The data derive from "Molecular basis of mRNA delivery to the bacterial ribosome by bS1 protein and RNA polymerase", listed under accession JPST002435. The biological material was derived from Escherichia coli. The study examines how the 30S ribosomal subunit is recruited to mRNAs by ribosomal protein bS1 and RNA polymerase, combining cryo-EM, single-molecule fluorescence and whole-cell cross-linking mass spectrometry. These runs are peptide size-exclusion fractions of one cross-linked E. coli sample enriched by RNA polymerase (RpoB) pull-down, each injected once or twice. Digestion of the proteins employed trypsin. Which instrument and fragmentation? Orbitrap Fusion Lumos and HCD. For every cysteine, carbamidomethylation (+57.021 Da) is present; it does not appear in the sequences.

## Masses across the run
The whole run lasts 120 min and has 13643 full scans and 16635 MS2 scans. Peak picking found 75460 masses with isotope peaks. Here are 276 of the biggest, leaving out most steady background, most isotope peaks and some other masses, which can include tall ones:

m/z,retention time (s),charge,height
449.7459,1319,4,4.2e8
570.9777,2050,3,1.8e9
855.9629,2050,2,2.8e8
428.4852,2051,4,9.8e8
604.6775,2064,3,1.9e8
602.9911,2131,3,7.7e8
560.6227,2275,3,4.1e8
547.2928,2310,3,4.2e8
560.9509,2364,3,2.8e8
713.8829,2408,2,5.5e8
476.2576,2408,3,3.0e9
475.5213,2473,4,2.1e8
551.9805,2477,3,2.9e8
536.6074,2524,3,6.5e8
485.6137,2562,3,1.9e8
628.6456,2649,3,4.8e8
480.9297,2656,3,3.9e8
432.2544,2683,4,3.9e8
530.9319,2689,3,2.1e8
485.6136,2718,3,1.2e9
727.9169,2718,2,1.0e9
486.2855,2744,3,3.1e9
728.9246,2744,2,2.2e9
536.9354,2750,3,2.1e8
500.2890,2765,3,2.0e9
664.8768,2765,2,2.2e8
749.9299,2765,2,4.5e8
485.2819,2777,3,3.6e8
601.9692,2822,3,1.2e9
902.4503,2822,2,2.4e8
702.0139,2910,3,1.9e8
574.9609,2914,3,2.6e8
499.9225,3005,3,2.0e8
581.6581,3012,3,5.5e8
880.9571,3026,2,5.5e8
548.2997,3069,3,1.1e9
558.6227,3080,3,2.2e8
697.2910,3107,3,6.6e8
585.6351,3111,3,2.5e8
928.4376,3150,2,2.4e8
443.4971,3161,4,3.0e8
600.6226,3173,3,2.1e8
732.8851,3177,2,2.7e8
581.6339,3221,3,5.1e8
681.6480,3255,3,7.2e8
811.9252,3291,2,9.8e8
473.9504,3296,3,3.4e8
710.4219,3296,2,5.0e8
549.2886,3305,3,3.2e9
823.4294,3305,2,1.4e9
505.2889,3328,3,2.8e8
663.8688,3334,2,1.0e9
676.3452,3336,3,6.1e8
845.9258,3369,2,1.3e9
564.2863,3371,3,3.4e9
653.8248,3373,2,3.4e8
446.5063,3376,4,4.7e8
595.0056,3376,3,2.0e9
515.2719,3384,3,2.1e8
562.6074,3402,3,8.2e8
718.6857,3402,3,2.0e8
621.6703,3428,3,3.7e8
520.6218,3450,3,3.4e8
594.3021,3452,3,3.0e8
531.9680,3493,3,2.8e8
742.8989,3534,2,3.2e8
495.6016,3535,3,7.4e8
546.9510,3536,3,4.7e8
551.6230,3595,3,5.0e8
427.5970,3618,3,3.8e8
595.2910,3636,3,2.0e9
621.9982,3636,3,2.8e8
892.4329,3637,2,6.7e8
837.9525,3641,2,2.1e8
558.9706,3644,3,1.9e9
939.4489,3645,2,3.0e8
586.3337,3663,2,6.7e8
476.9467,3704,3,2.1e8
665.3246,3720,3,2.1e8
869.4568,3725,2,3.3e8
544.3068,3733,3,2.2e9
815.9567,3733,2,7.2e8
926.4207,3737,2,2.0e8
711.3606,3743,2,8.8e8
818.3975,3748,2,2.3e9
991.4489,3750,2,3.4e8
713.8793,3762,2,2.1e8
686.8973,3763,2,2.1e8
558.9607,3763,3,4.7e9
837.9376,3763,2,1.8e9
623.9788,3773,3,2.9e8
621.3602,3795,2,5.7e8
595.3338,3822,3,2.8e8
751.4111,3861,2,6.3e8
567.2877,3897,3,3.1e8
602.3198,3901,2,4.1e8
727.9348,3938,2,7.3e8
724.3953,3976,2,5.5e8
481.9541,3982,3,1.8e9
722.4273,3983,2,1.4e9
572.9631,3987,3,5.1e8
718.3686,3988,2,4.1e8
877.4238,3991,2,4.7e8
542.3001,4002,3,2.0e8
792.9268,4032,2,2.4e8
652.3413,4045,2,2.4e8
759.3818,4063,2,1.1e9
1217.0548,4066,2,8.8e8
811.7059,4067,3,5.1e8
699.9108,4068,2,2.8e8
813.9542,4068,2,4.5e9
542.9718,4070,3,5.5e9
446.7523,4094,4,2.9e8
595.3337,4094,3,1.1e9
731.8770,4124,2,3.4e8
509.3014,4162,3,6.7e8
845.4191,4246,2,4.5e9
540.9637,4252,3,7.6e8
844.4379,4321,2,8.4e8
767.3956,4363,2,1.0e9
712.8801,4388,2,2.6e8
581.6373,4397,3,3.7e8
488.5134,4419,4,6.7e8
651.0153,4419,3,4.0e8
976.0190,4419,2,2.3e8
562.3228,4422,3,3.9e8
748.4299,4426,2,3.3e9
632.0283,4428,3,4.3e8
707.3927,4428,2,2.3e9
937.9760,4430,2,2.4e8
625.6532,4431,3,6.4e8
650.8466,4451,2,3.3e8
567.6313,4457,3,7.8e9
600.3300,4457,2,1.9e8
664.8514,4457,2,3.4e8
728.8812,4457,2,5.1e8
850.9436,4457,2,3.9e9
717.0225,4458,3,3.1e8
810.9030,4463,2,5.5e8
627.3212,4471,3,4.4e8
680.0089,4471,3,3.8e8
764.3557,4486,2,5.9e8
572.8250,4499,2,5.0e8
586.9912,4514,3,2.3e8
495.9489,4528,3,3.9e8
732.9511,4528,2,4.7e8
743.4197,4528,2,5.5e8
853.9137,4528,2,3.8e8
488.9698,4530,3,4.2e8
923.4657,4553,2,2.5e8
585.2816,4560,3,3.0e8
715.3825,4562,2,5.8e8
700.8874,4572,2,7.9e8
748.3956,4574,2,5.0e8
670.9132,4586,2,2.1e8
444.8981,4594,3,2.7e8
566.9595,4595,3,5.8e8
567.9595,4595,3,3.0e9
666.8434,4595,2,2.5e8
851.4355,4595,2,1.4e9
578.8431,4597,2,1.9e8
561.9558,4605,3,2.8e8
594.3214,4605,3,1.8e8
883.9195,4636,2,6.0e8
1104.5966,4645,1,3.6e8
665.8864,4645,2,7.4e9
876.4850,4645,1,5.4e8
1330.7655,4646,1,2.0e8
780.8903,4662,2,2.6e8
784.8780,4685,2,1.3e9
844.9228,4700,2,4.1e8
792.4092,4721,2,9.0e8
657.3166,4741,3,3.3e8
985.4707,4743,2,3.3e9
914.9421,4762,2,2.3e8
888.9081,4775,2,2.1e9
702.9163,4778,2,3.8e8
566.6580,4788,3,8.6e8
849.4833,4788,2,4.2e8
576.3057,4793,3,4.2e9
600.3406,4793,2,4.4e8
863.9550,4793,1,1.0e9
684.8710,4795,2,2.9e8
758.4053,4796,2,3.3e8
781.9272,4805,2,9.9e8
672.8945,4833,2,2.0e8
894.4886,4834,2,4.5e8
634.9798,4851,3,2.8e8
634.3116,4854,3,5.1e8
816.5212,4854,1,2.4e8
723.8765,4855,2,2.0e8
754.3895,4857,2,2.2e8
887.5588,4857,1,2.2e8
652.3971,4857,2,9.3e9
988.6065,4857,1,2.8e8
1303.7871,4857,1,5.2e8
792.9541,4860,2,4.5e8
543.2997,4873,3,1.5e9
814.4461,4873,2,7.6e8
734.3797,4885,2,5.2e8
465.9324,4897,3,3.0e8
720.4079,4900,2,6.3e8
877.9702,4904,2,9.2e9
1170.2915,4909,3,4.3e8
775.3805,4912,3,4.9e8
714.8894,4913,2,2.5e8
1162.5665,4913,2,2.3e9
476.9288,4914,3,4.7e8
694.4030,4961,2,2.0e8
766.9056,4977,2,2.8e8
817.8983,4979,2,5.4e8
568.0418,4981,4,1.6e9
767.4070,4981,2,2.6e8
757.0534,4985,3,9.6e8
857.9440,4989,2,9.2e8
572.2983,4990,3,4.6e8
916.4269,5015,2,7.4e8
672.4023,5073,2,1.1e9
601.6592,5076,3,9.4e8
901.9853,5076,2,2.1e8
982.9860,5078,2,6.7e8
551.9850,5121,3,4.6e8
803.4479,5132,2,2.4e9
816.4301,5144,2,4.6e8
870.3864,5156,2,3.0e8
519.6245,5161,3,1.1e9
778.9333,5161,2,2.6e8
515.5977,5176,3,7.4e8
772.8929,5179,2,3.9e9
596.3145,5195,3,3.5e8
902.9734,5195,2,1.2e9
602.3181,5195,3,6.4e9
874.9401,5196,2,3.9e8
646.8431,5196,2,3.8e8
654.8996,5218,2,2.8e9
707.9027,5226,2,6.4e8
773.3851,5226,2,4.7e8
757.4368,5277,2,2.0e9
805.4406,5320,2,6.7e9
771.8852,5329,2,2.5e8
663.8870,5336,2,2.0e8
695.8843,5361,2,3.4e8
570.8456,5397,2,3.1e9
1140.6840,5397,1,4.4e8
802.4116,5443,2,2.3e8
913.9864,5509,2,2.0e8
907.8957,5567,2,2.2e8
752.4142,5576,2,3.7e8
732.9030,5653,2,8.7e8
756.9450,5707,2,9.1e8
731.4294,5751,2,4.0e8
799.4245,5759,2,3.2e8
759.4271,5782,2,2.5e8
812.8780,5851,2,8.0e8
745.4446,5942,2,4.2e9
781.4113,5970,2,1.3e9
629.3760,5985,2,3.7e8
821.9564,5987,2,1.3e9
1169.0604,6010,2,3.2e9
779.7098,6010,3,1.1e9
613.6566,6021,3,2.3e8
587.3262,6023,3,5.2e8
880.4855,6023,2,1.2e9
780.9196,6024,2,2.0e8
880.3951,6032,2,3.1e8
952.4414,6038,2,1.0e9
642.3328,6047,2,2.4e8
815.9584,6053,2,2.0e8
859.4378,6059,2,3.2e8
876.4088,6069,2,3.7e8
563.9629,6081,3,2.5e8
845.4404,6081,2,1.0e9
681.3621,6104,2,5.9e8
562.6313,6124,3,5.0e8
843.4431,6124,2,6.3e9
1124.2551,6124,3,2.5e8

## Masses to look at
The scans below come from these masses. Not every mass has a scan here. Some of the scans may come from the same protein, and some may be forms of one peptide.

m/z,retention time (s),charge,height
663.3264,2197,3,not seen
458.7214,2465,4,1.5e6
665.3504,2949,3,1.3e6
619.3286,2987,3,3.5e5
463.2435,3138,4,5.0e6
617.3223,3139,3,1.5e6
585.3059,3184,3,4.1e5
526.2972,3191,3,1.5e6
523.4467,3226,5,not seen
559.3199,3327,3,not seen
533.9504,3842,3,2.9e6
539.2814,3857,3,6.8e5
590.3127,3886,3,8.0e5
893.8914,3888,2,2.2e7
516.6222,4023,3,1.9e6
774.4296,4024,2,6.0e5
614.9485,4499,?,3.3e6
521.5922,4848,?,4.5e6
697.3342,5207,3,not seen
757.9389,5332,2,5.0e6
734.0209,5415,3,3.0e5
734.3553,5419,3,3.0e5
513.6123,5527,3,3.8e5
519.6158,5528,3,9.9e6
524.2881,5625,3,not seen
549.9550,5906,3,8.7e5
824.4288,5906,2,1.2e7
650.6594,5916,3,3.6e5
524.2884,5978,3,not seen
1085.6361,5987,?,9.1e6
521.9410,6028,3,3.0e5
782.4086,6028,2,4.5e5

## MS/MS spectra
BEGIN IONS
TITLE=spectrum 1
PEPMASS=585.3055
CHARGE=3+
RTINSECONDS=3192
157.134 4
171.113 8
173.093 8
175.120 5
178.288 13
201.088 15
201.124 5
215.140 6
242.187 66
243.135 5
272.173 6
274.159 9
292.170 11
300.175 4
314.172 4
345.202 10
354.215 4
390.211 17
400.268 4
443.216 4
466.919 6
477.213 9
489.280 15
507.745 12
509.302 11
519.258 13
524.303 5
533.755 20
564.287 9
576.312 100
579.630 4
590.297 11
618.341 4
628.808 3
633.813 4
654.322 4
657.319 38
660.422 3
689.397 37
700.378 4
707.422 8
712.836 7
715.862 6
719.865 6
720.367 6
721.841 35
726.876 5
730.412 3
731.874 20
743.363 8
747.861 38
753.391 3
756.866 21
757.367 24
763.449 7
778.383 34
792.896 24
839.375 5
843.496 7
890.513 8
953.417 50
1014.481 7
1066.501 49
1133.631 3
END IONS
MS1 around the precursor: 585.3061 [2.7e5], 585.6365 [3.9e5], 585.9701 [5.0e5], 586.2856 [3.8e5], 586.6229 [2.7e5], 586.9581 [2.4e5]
Interpreted peaks: no ion series assigned
Putative peptide: no peptide assigned
Several fragments fit a peptide of similar m/z: AVVMDHDANIISVSQR/3 at m/z 585.64, with b2 171.113, y1 175.120, y3 390.211, y4 489.280, y5 576.312, y6 689.397, b8 839.375, b9 953.417, b10 1066.501

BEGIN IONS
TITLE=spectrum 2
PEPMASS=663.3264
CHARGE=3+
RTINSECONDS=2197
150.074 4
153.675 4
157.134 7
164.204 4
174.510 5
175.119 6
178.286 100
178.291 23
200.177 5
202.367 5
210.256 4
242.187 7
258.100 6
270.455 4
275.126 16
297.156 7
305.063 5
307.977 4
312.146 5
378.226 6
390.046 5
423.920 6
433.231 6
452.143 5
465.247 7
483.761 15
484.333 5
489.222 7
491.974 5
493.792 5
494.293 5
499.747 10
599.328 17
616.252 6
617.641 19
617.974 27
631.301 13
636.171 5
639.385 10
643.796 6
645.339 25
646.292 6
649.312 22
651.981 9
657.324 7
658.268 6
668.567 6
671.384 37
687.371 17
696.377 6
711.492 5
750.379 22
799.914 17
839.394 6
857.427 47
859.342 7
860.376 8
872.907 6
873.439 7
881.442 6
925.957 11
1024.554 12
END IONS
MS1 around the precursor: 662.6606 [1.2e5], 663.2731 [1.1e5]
Interpreted peaks:
y1	175.119
y8^2	493.792
y13^2	750.379
y14^2	799.914
y15^2	857.427
y16^2	925.957
y16^3	617.641
b2	275.126
b4	489.222
precursor-H2O^3	657.324
y8^2 isotope	494.293
y16^3 isotope	617.974
Putative peptide: HHDVPADDDETQALLRR (90%)
Source protein: Uncharacterized chaperone protein YegD (yegD, P36928)

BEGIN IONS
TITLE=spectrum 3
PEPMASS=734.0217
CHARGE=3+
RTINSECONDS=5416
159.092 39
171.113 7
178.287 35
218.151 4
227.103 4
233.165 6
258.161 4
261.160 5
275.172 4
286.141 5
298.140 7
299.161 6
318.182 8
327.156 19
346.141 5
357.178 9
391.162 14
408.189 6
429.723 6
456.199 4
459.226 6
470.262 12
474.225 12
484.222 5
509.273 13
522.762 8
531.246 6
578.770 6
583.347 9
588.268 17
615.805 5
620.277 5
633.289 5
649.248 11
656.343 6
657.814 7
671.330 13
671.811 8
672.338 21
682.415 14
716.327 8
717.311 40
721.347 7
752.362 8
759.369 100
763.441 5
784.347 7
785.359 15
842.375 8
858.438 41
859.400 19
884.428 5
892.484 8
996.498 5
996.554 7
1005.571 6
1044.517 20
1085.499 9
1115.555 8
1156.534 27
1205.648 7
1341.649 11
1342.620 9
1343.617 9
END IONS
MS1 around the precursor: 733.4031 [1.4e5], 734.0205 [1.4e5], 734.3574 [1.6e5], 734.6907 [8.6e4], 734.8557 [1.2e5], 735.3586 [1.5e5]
Interpreted peaks:
y2	218.151
y4	509.273
y5	672.338
y6	759.369
y7	858.438
y7^2	429.723
y8	1044.517
y8^2	522.762
y9	1115.555
y11	1341.649
y11^2	671.330
b2	171.113
b3	318.182
b7	859.400
b9	1085.499
b10	1156.534
b11	1342.620
b7-NH3	842.375
int. PE	227.103
int. PEA	298.140
int. PEAW	484.222
imm W	159.092
b11 isotope	1343.617
Putative peptide: VAFYTNYPEAWVSYYQAK (99%)
Source protein: Regulatory protein SdiA (sdiA, P07026)

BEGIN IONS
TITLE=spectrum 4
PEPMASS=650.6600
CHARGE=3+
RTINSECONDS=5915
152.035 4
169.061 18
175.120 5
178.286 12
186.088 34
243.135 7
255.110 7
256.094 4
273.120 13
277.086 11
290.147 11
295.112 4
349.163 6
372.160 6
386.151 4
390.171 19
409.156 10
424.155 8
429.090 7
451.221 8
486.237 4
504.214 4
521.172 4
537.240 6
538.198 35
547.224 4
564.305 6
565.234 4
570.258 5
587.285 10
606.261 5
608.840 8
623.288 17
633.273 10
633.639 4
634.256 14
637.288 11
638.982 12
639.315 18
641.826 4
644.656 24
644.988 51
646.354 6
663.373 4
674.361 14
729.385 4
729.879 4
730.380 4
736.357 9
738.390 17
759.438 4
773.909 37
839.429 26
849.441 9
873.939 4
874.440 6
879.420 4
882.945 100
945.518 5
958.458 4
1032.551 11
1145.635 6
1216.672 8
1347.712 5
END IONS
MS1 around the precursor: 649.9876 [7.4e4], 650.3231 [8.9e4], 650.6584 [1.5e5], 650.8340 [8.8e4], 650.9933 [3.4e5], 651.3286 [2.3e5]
Interpreted peaks:
y1	175.120
y2	290.147
y5	646.354
y6	759.438
y7	945.518
y8	1032.551
y9	1145.635
y10	1216.672
y10^2	608.840
y11	1347.712
y11^2	674.361
y12^2	738.390
y13^2	773.909
y14^2	839.429
y15^2	882.945
b2	186.088
b3	273.120
y12-H2O^2	729.385
y12-NH3^2	729.879
y15-H2O^2	873.939
b2-NH3	169.061
b3-H2O	255.110
b3-NH3	256.094
b4-H2O	386.151
b16-H2O^2	879.420
precursor-H2O^3	644.656
precursor-NH3^3	644.988
y12-NH3^2 isotope	730.380
y15-H2O^2 isotope	874.440
Putative peptide: GQSMAQMALSWLLKDDR (99%)
Source protein: L-glyceraldehyde 3-phosphate reductase (gpr, Q46851)

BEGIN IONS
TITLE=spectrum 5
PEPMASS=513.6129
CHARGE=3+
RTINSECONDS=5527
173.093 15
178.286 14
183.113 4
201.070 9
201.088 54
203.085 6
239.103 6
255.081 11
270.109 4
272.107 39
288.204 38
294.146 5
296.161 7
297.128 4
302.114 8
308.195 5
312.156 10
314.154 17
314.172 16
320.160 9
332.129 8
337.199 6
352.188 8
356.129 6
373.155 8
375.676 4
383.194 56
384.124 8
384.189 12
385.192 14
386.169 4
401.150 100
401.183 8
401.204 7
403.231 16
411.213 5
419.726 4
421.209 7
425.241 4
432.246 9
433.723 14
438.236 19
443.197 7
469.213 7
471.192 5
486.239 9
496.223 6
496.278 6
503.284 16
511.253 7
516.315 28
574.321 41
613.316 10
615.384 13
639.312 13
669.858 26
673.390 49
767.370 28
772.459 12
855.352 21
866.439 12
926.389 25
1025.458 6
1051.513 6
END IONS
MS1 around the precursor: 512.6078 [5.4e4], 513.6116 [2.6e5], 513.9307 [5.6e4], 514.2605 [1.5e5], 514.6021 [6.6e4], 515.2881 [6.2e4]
Interpreted peaks:
y4	432.246
y5	503.284
y6	574.321
y7	673.390
y7^2	337.199
y8	772.459
b6	511.253
b7	639.312
b8	767.370
b9	866.439
int. T[Dehydrated]DA	270.109
int. LT[Dehydrated]D-H2O	294.146
int. LT[Dehydrated]D	312.156
int. LT[Dehydrated]DA	383.194
int. DAAQ	386.169
Putative peptide: GLT[Dehydrated]DAAQQVVAAVEGK (20%); else GLTD[Dehydrated]AAQQVVAAVEGK (15%)
The site of the modification is ambiguous.
Source protein: Succinate--CoA ligase [ADP-forming] subunit beta (sucC, P0A838), if the peptide is right

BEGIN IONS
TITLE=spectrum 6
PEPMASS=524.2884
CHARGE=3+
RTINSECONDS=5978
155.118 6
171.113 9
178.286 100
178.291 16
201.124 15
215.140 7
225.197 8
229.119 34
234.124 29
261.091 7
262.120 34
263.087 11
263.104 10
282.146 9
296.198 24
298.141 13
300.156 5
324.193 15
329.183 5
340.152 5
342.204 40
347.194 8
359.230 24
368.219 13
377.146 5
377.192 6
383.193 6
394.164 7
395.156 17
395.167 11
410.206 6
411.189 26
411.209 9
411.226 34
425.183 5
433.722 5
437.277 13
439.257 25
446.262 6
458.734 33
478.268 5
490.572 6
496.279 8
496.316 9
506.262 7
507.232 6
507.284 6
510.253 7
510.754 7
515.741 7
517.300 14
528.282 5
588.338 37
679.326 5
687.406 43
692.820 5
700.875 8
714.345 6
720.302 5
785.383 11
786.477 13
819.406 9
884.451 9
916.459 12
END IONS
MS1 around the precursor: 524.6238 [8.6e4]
Interpreted peaks:
y3	347.194
y4	446.262
y5	517.300
y6	588.338
y7	687.406
y8	786.477
y14^2	700.875
b2	171.113
b8	785.383
b9	884.451
y3-H2O	329.183
Putative peptide: GLTDAAQQVVAAVE[Methyl]GK (35%)
Source protein: Succinate--CoA ligase [ADP-forming] subunit beta (sucC, P0A838), if the peptide is right

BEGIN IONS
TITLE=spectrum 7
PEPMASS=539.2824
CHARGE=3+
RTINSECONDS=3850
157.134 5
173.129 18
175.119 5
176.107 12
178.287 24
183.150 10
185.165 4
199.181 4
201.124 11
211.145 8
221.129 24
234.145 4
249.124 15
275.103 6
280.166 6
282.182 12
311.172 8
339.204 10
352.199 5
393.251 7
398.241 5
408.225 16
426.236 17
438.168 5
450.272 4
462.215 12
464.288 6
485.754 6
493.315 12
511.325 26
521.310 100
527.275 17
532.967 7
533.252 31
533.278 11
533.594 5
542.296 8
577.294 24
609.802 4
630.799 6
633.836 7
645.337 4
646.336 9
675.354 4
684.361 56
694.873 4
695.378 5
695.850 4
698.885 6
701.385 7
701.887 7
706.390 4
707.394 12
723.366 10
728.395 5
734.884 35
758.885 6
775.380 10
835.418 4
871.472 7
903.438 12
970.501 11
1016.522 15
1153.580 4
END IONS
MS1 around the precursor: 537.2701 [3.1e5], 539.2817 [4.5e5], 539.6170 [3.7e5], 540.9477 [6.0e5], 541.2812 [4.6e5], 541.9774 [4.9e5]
Interpreted peaks:
y1	175.119
y10^2	609.802
y12^2	723.366
y13^2	758.885
b4	398.241
precursor-H2O^3	533.278
Putative peptide: VANIYDSLHPAM[Oxidation]LR (90%)
Source protein: Phosphoenolpyruvate-dependent phosphotransferase system (ptsP, P37177)

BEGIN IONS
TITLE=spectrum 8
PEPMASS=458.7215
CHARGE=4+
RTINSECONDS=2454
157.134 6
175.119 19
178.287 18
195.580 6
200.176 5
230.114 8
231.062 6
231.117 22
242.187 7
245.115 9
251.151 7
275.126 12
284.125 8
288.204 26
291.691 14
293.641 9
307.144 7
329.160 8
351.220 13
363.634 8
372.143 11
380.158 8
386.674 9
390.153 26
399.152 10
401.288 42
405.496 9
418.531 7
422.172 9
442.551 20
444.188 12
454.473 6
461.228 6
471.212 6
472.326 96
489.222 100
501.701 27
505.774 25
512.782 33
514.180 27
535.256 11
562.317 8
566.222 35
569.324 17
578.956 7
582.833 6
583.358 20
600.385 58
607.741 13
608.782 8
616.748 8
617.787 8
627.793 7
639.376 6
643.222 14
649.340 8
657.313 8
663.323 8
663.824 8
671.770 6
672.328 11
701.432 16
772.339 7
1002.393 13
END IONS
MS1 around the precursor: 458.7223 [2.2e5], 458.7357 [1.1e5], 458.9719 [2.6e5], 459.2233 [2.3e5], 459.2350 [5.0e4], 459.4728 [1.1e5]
Compared with scan 2, this peptide measures about 156.10 Da lighter. Shared peaks include scan 2's b2, b4 and y1. Moved by the same mass, divided by the ion's charge: that scan's y13^2 to 672.328 (y12^2 here).
Interpreted peaks:
y1	175.119
y2	288.204
y3	401.288
y4	472.326
y5	600.385
y6	701.432
y6^2	351.220
y12^2	672.328
b2	275.126
b3	390.153
b3^2	195.580
b4	489.222
b4^2	245.115
b5^2	293.641
b6	657.313
b6^2	329.160
b7	772.339
b7^2	386.674
b8^2	444.188
b9	1002.393
b9^2	501.701
b10^2	566.222
b11^2	616.748
y5-NH3	583.358
y12-H2O^2	663.323
b3-H2O	372.143
b4-H2O	471.212
b11-H2O^2	607.741
b12-H2O^2	671.770
a4	461.228
int. TQ	230.114
int. DD	231.062
int. PAD	284.125
int. PADD	399.152
int. PADDD	514.180
int. PADDDE	643.222
y12-H2O^2 isotope	663.824
Putative peptide: HHDVPADDDETQALLR (99%)
Source protein: Uncharacterized chaperone protein YegD (yegD, P36928)

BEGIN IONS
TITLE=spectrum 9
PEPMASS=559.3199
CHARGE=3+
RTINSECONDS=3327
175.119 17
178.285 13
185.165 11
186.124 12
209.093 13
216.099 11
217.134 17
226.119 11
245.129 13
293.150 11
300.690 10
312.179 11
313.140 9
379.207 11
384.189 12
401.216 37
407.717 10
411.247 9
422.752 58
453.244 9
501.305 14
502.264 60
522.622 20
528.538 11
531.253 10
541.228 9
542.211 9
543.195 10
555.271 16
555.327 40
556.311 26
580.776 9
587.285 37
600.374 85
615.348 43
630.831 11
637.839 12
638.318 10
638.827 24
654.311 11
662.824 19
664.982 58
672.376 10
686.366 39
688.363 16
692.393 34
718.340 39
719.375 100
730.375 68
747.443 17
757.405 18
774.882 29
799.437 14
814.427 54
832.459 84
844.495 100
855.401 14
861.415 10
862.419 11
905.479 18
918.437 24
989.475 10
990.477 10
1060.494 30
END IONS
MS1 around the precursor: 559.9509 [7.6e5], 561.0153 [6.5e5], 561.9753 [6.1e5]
Interpreted peaks:
y5	600.374
y5^2	300.690
y6	747.443
y7	844.495
y7^2	422.752
b2	186.124
b5	556.311
b6	719.375
b7	832.459
Putative peptide: KGQIEYIPFPDKLK (90%)
Source protein: ADP-L-glycero-D-manno-heptose-6-epimerase (hldD, P67911)
Probable co-eluting peptide: RVEAVMAGMDITPER/3 at m/z 558.95, with y1 175.119, y3 401.216, y4 502.264, b5 555.327, y5 615.348, b6 686.366, y6 730.375, b7 757.405, b8 814.427, y7 861.415, y8 918.437, y9 989.475, b10 1060.494

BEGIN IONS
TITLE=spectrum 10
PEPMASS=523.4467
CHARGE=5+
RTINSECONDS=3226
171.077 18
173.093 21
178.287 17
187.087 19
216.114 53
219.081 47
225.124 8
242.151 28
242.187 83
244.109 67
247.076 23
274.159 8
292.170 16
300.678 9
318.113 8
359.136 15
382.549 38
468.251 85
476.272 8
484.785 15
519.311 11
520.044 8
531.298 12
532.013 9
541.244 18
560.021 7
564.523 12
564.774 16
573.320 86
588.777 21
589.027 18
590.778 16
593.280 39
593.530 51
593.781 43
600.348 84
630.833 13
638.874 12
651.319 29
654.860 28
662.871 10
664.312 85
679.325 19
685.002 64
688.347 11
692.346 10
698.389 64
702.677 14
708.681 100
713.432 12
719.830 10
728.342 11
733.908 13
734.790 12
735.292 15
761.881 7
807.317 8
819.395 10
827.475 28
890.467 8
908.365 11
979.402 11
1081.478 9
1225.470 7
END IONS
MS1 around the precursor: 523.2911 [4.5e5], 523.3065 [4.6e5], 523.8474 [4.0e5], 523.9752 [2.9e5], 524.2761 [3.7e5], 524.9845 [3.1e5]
Interpreted peaks:
y7^2	468.251
y9^2	573.320
y9^3	382.549
y10^2	630.833
y11^2	688.347
y12^2	761.881
y13^2	819.395
y16^3	651.319
y17^3	685.002
y18^3	708.681
b2	244.109
b3	359.136
b13^2	734.790
a2	216.114
precursor-NH3^5	520.044
int. DMA	318.113
b13^2 isotope	735.292
Putative peptide: GWDMATGEKDFDDPLNQQHRPR (99%)
Source protein: DNA-cytosine methyltransferase (dcm, P0AEE0)

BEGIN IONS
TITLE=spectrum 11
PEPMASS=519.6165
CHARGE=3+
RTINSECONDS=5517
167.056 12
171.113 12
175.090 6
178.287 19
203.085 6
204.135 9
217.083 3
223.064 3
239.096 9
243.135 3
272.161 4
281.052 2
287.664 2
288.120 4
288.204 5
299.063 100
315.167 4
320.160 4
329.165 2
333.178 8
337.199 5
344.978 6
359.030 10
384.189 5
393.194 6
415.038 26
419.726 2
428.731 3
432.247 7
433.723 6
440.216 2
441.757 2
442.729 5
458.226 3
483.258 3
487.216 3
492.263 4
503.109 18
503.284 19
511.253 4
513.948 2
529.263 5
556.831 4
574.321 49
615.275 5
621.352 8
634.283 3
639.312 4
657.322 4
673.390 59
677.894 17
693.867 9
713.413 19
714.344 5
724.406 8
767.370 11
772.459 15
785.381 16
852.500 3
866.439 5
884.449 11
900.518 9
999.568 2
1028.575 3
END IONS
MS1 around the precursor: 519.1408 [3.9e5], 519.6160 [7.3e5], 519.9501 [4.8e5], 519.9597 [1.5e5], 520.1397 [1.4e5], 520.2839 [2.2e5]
Interpreted peaks:
y2	204.135
y3	333.178
y4	432.247
y5	503.284
y6	574.321
y6^2	287.664
y7	673.390
y7^2	337.199
y8	772.459
y9	900.518
y10	1028.575
y14^2	693.867
b2	171.113
b3	272.161
b5	458.226
b6	529.263
b7	657.322
b8	785.381
b9	884.449
y3-H2O	315.167
y9-H2O^2	441.757
b5-H2O	440.216
b6-H2O	511.253
b7-H2O	639.312
b8-H2O	767.370
b9-H2O	866.439
int. TD	217.083
int. TDA	288.120
Putative peptide: GLTDAAQQVVAAVEGK (99%)
Source protein: Succinate--CoA ligase [ADP-forming] subunit beta (sucC, P0A838)

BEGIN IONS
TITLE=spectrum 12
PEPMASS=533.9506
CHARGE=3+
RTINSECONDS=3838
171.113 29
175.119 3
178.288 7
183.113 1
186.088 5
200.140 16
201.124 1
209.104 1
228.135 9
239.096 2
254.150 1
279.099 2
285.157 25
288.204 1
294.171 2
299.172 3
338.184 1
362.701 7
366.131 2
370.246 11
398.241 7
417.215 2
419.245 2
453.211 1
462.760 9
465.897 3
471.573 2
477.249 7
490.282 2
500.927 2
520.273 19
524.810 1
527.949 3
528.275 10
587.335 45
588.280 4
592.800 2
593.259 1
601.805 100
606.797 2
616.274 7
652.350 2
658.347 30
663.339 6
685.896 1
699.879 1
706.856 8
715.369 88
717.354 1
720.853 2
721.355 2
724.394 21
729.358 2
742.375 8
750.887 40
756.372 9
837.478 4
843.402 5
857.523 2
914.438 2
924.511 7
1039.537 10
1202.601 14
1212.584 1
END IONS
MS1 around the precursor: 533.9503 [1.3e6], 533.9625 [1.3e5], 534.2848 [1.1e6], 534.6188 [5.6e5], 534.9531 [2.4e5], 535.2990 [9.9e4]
Relative to scan 7, the neutral mass is about 16.00 Da lighter. Shared peaks include that scan's b4 and y1. Shifted by that mass, divided by the ion's charge: that scan's y10^2 to 601.805, y12^2 to 715.369, y13^2 to 750.887.
Interpreted peaks:
y1	175.119
y2	288.204
y3	419.245
y4	490.282
y5	587.335
y5^2	294.171
y6	724.394
y6^2	362.701
y7	837.478
y8	924.511
y8^2	462.760
y9	1039.537
y9^2	520.273
y10	1202.601
y10^2	601.805
y11^2	658.347
y12^2	715.369
y12^3	477.249
y13^2	750.887
y13^3	500.927
b2	171.113
b3	285.157
b4	398.241
y10-H2O^2	592.800
y12-NH3^2	706.856
y13-NH3^2	742.375
a4	370.246
precursor-H2O^3	527.949
precursor-NH3^3	528.275
int. SL-H2O	183.113
int. AN	186.088
int. NI-CO	200.140
int. SL	201.124
int. NI	228.135
int. YD	279.099
int. ANI	299.172
int. SLH	338.184
int. YDS	366.131
int. DSLH	453.211
Putative peptide: VANIYDSLHPAMLR (99%)
Source protein: Phosphoenolpyruvate-dependent phosphotransferase system (ptsP, P37177)

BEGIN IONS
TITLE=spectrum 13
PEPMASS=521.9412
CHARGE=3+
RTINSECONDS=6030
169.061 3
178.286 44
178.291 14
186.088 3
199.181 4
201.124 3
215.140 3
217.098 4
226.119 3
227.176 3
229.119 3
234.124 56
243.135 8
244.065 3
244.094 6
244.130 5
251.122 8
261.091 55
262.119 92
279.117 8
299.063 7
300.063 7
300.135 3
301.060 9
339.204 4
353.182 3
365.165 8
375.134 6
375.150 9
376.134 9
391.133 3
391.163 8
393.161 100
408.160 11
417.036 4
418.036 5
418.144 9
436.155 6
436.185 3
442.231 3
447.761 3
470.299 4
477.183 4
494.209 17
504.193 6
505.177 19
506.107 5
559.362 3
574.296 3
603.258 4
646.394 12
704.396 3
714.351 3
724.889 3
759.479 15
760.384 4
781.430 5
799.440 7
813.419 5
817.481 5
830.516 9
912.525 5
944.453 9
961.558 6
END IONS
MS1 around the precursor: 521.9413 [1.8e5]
Against scan 4, this peptide measures about 386.16 Da lighter. Recurring here: that scan's b2. Shifted by that mass: that scan's y7 to 559.362 (y4 here), y8 to 646.394 (y5 here), y9 to 759.479 (y6 here), y10 to 830.516 (y7 here), y11 to 961.558 (y8 here).
Interpreted peaks:
y4	559.362
y5	646.394
y6	759.479
y7	830.516
y8	961.558
b2	186.088
b6	603.258
b2-NH3	169.061
Putative peptide: GQSMAQMALSWLLK (90%)
Source protein: L-glyceraldehyde 3-phosphate reductase (gpr, Q46851)

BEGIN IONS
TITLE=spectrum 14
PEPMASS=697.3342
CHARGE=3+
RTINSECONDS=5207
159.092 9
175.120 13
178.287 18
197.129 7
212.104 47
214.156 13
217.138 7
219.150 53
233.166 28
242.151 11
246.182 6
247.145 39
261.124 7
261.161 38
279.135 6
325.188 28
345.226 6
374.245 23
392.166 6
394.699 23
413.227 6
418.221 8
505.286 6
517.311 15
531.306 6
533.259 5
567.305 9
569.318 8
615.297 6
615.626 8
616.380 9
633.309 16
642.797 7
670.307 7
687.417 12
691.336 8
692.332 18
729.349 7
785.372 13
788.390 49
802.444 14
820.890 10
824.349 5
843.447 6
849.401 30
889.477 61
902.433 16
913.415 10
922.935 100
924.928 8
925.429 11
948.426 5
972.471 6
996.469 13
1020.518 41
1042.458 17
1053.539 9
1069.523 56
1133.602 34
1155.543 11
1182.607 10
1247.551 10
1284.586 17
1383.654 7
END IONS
Interpreted peaks:
y1	175.120
y3	418.221
y4	531.306
y5	691.336
y6	788.390
y6^2	394.699
y7	902.433
y10	1247.551
y12^2	729.349
y15^2	924.928
b2	242.151
b5	633.309
b7	843.447
y16-H2O^2	972.471
b5-H2O	615.297
b11-H2O	1284.586
a2	214.156
int. PYM	392.166
int. PISEEN	670.307
imm W	159.092
y15^2 isotope	925.429
Putative peptide: QLPYMPISEENPCLGWR (99%)
Source protein: Phosphoenolpyruvate-dependent phosphotransferase system (ptsP, P37177)

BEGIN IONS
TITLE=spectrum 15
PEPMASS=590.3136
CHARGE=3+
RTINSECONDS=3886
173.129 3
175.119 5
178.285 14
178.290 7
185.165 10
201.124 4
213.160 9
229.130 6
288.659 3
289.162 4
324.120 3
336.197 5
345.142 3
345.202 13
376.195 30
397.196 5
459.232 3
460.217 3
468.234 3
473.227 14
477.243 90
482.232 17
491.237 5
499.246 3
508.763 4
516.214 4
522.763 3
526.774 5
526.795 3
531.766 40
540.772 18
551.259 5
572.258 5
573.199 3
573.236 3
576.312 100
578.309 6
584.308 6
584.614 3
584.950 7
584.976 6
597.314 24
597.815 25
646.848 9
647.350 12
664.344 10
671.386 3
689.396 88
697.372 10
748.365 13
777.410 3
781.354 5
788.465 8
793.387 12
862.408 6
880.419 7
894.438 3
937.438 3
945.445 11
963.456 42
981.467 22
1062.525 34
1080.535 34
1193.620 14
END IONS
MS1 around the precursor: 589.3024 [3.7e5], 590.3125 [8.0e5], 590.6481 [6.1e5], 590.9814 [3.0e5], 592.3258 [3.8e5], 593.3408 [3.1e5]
Interpreted peaks:
y1	175.119
y2	289.162
y3	376.195
y4	477.243
y5	576.312
y5^2	288.659
y6	689.396
y6^2	345.202
y7	788.465
b6	551.259
b7	664.344
b8	793.387
b8^2	397.196
b9	880.419
b10	981.467
b10^2	491.237
b11	1080.535
b11^2	540.772
b12	1193.620
b12^2	597.314
b13^2	646.848
b14^2	697.372
y4-H2O	459.232
y4-NH3	460.217
y6-H2O	671.386
y6-H2O^2	336.197
b9-H2O	862.408
b10-H2O	963.456
b10-H2O^2	482.232
b11-H2O	1062.525
b11-H2O^2	531.766
precursor-H2O^3	584.308
int. TV-CO	173.129
int. VL-CO	185.165
int. TV	201.124
int. VL	213.160
b12^2 isotope	597.815
b13^2 isotope	647.350
Putative peptide: DGGIHAIESTVLVTSNR (99%)
Source protein: Toxin YjjJ (yjjJ, P39410)

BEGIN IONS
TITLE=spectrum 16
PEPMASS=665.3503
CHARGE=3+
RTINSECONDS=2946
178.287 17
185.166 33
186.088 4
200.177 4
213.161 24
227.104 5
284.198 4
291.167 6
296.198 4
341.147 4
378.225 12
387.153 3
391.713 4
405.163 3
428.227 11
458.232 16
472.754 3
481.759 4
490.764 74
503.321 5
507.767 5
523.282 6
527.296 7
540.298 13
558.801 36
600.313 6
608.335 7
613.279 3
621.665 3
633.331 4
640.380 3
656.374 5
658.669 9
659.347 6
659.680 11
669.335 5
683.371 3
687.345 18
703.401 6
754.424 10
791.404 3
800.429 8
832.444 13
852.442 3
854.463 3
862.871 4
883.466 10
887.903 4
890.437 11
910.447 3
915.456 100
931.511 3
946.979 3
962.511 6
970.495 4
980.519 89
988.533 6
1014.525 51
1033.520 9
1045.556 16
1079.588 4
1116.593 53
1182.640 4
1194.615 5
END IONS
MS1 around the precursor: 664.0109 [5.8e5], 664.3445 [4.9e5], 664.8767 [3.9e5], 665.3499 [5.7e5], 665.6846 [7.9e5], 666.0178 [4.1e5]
Interpreted peaks:
y3	291.167
y4	428.227
y5	527.296
y6	640.380
y7	754.424
y8	883.466
y9	980.519
y9^2	490.764
y10	1079.588
y10^2	540.298
y11	1194.615
b6	600.313
b7	687.345
b8	800.429
b9	915.456
b9^2	458.232
b10	1014.525
b10^2	507.767
b16^2	852.442
y9-H2O	962.511
y9-H2O^2	481.759
b7-H2O	669.335
b8-H2O^2	391.713
precursor-H2O^3	659.347
precursor-NH3^3	659.680
int. IV-CO	185.166
int. IV	213.161
int. PE	227.104
int. PEN	341.147
Putative peptide: RGIEGSSLDVPENIVHSGK (99%)
Source protein: Nucleotide-binding protein YajQ (yajQ, P0A8E9)

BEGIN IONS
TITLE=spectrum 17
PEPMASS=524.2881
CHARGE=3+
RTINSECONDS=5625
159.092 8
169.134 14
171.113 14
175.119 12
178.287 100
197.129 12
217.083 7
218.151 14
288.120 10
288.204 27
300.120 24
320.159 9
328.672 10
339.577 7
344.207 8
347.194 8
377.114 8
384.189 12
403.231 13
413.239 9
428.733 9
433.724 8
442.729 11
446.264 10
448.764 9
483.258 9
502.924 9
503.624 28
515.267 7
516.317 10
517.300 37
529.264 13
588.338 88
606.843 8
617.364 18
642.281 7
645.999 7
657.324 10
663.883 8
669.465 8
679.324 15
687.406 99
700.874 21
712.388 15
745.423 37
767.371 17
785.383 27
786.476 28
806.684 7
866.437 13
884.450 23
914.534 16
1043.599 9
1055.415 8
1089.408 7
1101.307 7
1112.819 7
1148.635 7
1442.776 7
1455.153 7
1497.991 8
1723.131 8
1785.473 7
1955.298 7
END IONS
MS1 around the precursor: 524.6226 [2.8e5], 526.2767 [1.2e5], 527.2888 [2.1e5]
Compared with scan 11, this peptide measures about 14.01 Da heavier. Recurring here: that scan's b2, b6, b7, b8 and b9. Moved by the same mass: that scan's y3 to 347.194, y4 to 446.264, y5 to 517.300, y6 to 588.338, y7 to 687.406.
Interpreted peaks:
y3	347.194
y4	446.264
y5	517.300
y6	588.338
y7	687.406
y7^2	344.207
y8	786.476
y9	914.534
y14^2	700.874
b2	171.113
b6	529.264
b7	657.324
b8	785.383
b9	884.450
y9-H2O^2	448.764
b8-H2O	767.371
b9-H2O	866.437
int. TD	217.083
int. TDA	288.120
Putative peptide: GLTDAAQQVVAAVE[Methyl]GK (50%); else GLTDAAQQVVAAVEGK[Methyl] (15%)
The site of the modification is ambiguous.
Source protein: Succinate--CoA ligase [ADP-forming] subunit beta (sucC, P0A838), if the peptide is right

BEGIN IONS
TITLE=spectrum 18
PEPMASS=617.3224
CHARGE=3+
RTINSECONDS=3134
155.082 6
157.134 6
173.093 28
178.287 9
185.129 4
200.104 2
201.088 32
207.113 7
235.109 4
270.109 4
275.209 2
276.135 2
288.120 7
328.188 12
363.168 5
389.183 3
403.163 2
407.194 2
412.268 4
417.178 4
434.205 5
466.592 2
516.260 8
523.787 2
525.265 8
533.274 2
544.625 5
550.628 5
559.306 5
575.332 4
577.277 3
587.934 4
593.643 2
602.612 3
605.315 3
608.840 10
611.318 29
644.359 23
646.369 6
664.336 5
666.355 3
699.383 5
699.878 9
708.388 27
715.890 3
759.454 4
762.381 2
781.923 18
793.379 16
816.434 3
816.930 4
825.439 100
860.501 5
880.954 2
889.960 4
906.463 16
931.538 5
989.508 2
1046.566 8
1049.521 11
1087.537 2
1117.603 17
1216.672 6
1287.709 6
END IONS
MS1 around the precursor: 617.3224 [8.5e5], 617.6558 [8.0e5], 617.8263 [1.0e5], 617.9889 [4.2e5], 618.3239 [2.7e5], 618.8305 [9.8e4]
Interpreted peaks:
y2	275.209
y3	412.268
y4	575.332
y5	646.369
y6	759.454
y7	860.501
y8	931.538
y9	1046.566
y9^2	523.787
y10	1117.603
y10^2	559.306
y11	1216.672
y11^2	608.840
y12	1287.709
y12^2	644.359
y13^2	708.388
y14^2	781.923
y15^2	825.439
y15^3	550.628
y16^2	889.960
y16^3	593.643
b2	201.088
b3	288.120
y13-H2O^2	699.383
y13-NH3^2	699.878
y15-H2O^2	816.434
y15-NH3^2	816.930
y16-H2O^2	880.954
b3-H2O	270.109
b4-H2O	417.178
a2	173.093
precursor-H2O^3	611.318
int. LA-CO	157.134
int. LA	185.129
int. QA	200.104
int. SF-CO	207.113
int. SF	235.109
int. FQ	276.135
int. SFQ	363.168
int. SFQA	434.205
Putative peptide: AESFQAVADATLAYHKK (99%)
Source protein: ADP-L-glycero-D-manno-heptose-6-epimerase (hldD, P67911)

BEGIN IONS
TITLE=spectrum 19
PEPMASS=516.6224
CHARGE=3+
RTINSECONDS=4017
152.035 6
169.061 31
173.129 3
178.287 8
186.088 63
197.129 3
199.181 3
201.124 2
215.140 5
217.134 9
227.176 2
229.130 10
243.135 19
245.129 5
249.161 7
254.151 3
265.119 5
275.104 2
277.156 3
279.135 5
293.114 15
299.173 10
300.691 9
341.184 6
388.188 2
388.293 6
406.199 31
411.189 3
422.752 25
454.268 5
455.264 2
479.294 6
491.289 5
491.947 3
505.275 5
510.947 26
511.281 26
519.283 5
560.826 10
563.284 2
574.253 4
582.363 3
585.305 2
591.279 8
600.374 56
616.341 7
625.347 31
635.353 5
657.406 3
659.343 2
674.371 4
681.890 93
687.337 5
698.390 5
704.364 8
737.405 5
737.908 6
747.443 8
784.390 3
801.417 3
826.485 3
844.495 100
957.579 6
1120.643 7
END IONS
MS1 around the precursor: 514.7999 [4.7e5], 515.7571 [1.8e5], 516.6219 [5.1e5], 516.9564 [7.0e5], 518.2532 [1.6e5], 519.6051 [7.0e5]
Relative to scan 9, this peptide measures about 128.09 Da lighter. Recurring here: that scan's y5, y5^2, y6, y7 and y7^2. Moved by the same mass: scan 9's b6 to 591.279 (b5 here), b7 to 704.364 (b6 here).
Interpreted peaks:
y3	388.293
y5	600.374
y5^2	300.691
y6	747.443
y7	844.495
y7^2	422.752
y8	957.579
y8^2	479.294
y9	1120.643
y9^2	560.826
y10^2	625.347
y11^2	681.890
b2	186.088
b3	299.173
b5	591.279
b6	704.364
b7	801.417
y5-H2O	582.363
y7-H2O	826.485
y10-H2O^2	616.341
y12-NH3^2	737.405
b2-NH3	169.061
b4-NH3	411.189
b5-NH3	574.253
b6-NH3	687.337
b7-NH3	784.390
a5	563.284
precursor-NH3^3	510.947
int. IE-CO	215.140
int. PF-CO	217.134
int. IE	243.135
int. PF	245.129
int. YI-CO	249.161
int. EY-CO	265.119
int. EY-H2O	275.104
int. YI	277.156
int. EY	293.114
int. PDK	341.184
int. IEY-H2O	388.188
int. IEY	406.199
int. PDKL	454.268
int. IPFP	455.264
int. IEYI	519.283
int. PFPDK	585.305
int. PFPDKL	698.390
precursor-NH3^3 isotope	511.281
y12-NH3^2 isotope	737.908
Putative peptide: GQIEYIPFPDKLK (99%)
Source protein: ADP-L-glycero-D-manno-heptose-6-epimerase (hldD, P67911)

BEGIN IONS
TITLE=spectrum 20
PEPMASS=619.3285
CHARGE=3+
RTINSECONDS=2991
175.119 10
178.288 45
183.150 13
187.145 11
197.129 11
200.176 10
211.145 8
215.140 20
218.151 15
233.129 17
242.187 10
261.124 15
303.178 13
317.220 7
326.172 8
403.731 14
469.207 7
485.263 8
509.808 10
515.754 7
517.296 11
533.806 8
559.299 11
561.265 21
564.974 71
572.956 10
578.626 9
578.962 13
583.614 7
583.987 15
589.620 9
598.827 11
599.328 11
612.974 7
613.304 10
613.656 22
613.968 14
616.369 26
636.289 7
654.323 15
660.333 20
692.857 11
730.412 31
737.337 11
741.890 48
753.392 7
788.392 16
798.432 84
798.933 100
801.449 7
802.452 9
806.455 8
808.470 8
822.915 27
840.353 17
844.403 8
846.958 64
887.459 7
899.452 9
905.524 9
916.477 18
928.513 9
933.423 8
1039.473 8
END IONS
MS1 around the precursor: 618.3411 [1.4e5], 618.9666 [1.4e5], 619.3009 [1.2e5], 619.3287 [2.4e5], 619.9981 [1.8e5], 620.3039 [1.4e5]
Interpreted peaks:
y1	175.119
y2	303.178
y4	561.265
y5	660.333
y6	788.392
y7	887.459
y12^2	741.890
y13^2	798.432
y14^2	846.958
y14^3	564.974
b2	261.124
b8^2	485.263
b10^2	598.827
a2	233.129
precursor-NH3^3	613.656
b10^2 isotope	599.328
y13^2 isotope	798.933
Putative peptide: YPIVRPQDVQVEEQR (99%)
Source protein: Ribonuclease E (rne, P21513)

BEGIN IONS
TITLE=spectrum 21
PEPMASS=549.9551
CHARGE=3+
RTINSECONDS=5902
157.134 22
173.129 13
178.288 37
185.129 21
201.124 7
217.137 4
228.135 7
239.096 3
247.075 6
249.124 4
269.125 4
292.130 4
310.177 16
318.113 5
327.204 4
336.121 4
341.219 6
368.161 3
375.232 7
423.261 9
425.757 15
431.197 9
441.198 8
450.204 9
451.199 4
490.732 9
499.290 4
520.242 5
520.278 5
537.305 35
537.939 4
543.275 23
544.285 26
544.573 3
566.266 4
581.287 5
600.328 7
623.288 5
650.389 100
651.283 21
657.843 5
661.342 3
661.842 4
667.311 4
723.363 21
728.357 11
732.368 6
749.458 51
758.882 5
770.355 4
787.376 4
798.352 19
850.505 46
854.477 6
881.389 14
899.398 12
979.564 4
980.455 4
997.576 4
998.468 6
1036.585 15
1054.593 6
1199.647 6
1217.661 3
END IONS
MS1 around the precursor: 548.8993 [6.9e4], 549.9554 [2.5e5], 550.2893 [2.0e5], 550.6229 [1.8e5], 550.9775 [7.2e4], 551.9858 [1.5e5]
Interpreted peaks:
y2	310.177
y3	423.261
y4	537.305
y5	650.389
y6	749.458
y6^2	375.232
y7	850.505
y7^2	425.757
y8	997.576
y8^2	499.290
y9	1054.593
y10	1217.661
y12^2	732.368
b2	185.129
b4	431.197
b6	651.283
b7	798.352
b8	899.398
b9	998.468
y4-NH3	520.278
y8-H2O	979.564
y9-H2O	1036.585
y10-H2O	1199.647
y10-H2O^2	600.328
y11-H2O^2	657.843
y12-H2O^2	723.363
y13-H2O^2	758.882
b8-H2O	881.389
b9-H2O	980.455
a2	157.134
a6	623.288
a7	770.355
int. TV-CO	173.129
int. TV	201.124
int. LN	228.135
int. MD	247.075
int. FT	249.124
int. AMD	318.113
int. VLN	327.204
int. DYG	336.121
int. LNL	341.219
int. YGF	368.161
Putative peptide: LAMDYGFTVLNLYK (99%)
Source protein: Spermidine N(1)-acetyltransferase (speG, P0A952)

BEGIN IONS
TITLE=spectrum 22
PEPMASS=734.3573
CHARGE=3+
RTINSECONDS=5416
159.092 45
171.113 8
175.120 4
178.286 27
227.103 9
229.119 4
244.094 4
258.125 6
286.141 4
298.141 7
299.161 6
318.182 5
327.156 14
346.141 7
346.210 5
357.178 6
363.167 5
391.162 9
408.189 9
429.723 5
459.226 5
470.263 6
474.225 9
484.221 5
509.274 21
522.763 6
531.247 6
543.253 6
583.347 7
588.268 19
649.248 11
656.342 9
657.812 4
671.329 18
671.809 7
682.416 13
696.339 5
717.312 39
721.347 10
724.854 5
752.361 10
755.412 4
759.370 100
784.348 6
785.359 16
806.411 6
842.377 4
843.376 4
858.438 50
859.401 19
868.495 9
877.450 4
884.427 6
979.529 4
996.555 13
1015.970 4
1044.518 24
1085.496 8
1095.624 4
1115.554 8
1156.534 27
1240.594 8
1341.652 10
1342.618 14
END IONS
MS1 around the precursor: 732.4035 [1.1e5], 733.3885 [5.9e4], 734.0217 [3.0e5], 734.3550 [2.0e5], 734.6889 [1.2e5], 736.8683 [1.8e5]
Interpreted peaks:
y3	346.210
y4	509.274
y6	759.370
y7	858.438
y7^2	429.723
y8	1044.518
y8^2	522.763
y9	1115.554
y11	1341.652
y11^2	671.329
b2	171.113
b3	318.182
b6	696.339
b7	859.401
b9	1085.496
b10	1156.534
b11	1342.618
b7-NH3	842.377
int. PE	227.103
int. AW	258.125
int. PEA	298.141
int. YQA	363.167
int. PEAW	484.221
imm W	159.092
b7-NH3 isotope	843.376
Putative peptide: VAFYTNYPEAWVSYYQAK selected as M+1 (99%)
Source protein: Regulatory protein SdiA (sdiA, P07026)

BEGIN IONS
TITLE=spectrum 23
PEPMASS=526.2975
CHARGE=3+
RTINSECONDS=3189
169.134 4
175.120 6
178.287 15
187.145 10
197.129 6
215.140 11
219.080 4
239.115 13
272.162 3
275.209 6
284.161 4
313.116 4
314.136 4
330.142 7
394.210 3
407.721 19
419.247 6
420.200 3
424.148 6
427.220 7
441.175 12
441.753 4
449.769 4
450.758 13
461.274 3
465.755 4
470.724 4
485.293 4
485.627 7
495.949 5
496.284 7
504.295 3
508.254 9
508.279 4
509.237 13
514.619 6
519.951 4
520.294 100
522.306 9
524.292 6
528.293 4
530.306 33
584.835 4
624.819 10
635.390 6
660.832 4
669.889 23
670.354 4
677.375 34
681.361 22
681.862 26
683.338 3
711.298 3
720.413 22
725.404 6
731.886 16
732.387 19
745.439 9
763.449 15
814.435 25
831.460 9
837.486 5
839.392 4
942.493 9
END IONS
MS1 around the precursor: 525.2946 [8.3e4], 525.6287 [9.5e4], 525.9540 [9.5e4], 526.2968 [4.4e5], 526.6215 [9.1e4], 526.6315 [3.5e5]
Interpreted peaks:
y1	175.120
y5	530.306
y6	677.375
y7	814.435
y7^2	407.721
y8	942.493
y9^2	528.293
y10^2	584.835
y12^2	669.889
y13^2	720.413
b2	239.115
b5	522.306
b6	635.390
b7	763.449
b8^2	450.758
b9^2	524.292
b5-H2O	504.295
b7-H2O	745.439
b8-H2O^2	441.753
precursor-H2O^3	520.294
int. TGL	272.162
Putative peptide: HTGLLLQHFGINAR (99%)
Source protein: Ribosomal RNA small subunit methyltransferase I (rsmI, P67088)

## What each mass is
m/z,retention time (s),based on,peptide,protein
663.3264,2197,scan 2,HHDVPADDDETQALLRR,yegD
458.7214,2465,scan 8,HHDVPADDDETQALLR,yegD
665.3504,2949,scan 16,RGIEGSSLDVPENIVHSGK,yajQ
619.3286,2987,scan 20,YPIVRPQDVQVEEQR,rne
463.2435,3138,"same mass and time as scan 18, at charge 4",AESFQAVADATLAYHKK,hldD
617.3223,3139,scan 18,AESFQAVADATLAYHKK,hldD
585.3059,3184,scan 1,unlabelled,-
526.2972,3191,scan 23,HTGLLLQHFGINAR,rsmI
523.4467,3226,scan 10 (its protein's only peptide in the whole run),GWDMATGEKDFDDPLNQQHRPR,dcm (rests on one peptide)
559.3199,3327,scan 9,KGQIEYIPFPDKLK,hldD
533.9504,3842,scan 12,VANIYDSLHPAMLR,ptsP
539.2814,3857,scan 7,VANIYDSLHPAM[Oxidation]LR,ptsP
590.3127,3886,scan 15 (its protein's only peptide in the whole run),DGGIHAIESTVLVTSNR,yjjJ (rests on one peptide)
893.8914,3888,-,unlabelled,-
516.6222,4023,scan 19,GQIEYIPFPDKLK,hldD
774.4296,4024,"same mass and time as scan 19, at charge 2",GQIEYIPFPDKLK,hldD
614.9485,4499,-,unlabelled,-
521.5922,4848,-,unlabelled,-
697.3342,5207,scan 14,QLPYMPISEENPCLGWR,ptsP
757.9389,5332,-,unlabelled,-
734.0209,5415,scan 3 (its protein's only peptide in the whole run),VAFYTNYPEAWVSYYQAK,sdiA (rests on one peptide)
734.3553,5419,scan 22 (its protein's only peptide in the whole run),VAFYTNYPEAWVSYYQAK selected as M+1,sdiA (rests on one peptide)
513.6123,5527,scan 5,GLT[Dehydrated]DAAQQVVAAVEGK (only a guess),"sucC, if the peptide is right"
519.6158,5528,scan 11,GLTDAAQQVVAAVEGK,sucC
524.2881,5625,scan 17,GLTDAAQQVVAAVE[Methyl]GK (uncertain),"sucC, if the peptide is right"
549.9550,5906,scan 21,LAMDYGFTVLNLYK,speG
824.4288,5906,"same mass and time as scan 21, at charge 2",LAMDYGFTVLNLYK,speG
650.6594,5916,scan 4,GQSMAQMALSWLLKDDR,gpr
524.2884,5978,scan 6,GLTDAAQQVVAAVE[Methyl]GK (only a guess),"sucC, if the peptide is right"
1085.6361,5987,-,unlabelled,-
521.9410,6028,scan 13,GQSMAQMALSWLLK,gpr
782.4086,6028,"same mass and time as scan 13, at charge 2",GQSMAQMALSWLLK,gpr

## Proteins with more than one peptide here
- Scans 2 and 8: 2 peptides of Uncharacterized chaperone protein YegD (yegD, P36928). These scans cover residues 53-69 of its 450 residues.
- Scans 4 and 13: 2 peptides of L-glyceraldehyde 3-phosphate reductase (gpr, Q46851). These scans cover residues 278-294 of its 346 residues.
- Scans 7, 12 and 14: 2 peptides of Phosphoenolpyruvate-dependent phosphotransferase system (ptsP, P37177). These scans cover residues 507-523 and 636-649 of its 748 residues.
- Scans 9, 18 and 19: 3 peptides of ADP-L-glycero-D-manno-heptose-6-epimerase (hldD, P67911). These scans cover residues 240-269 of its 310 residues.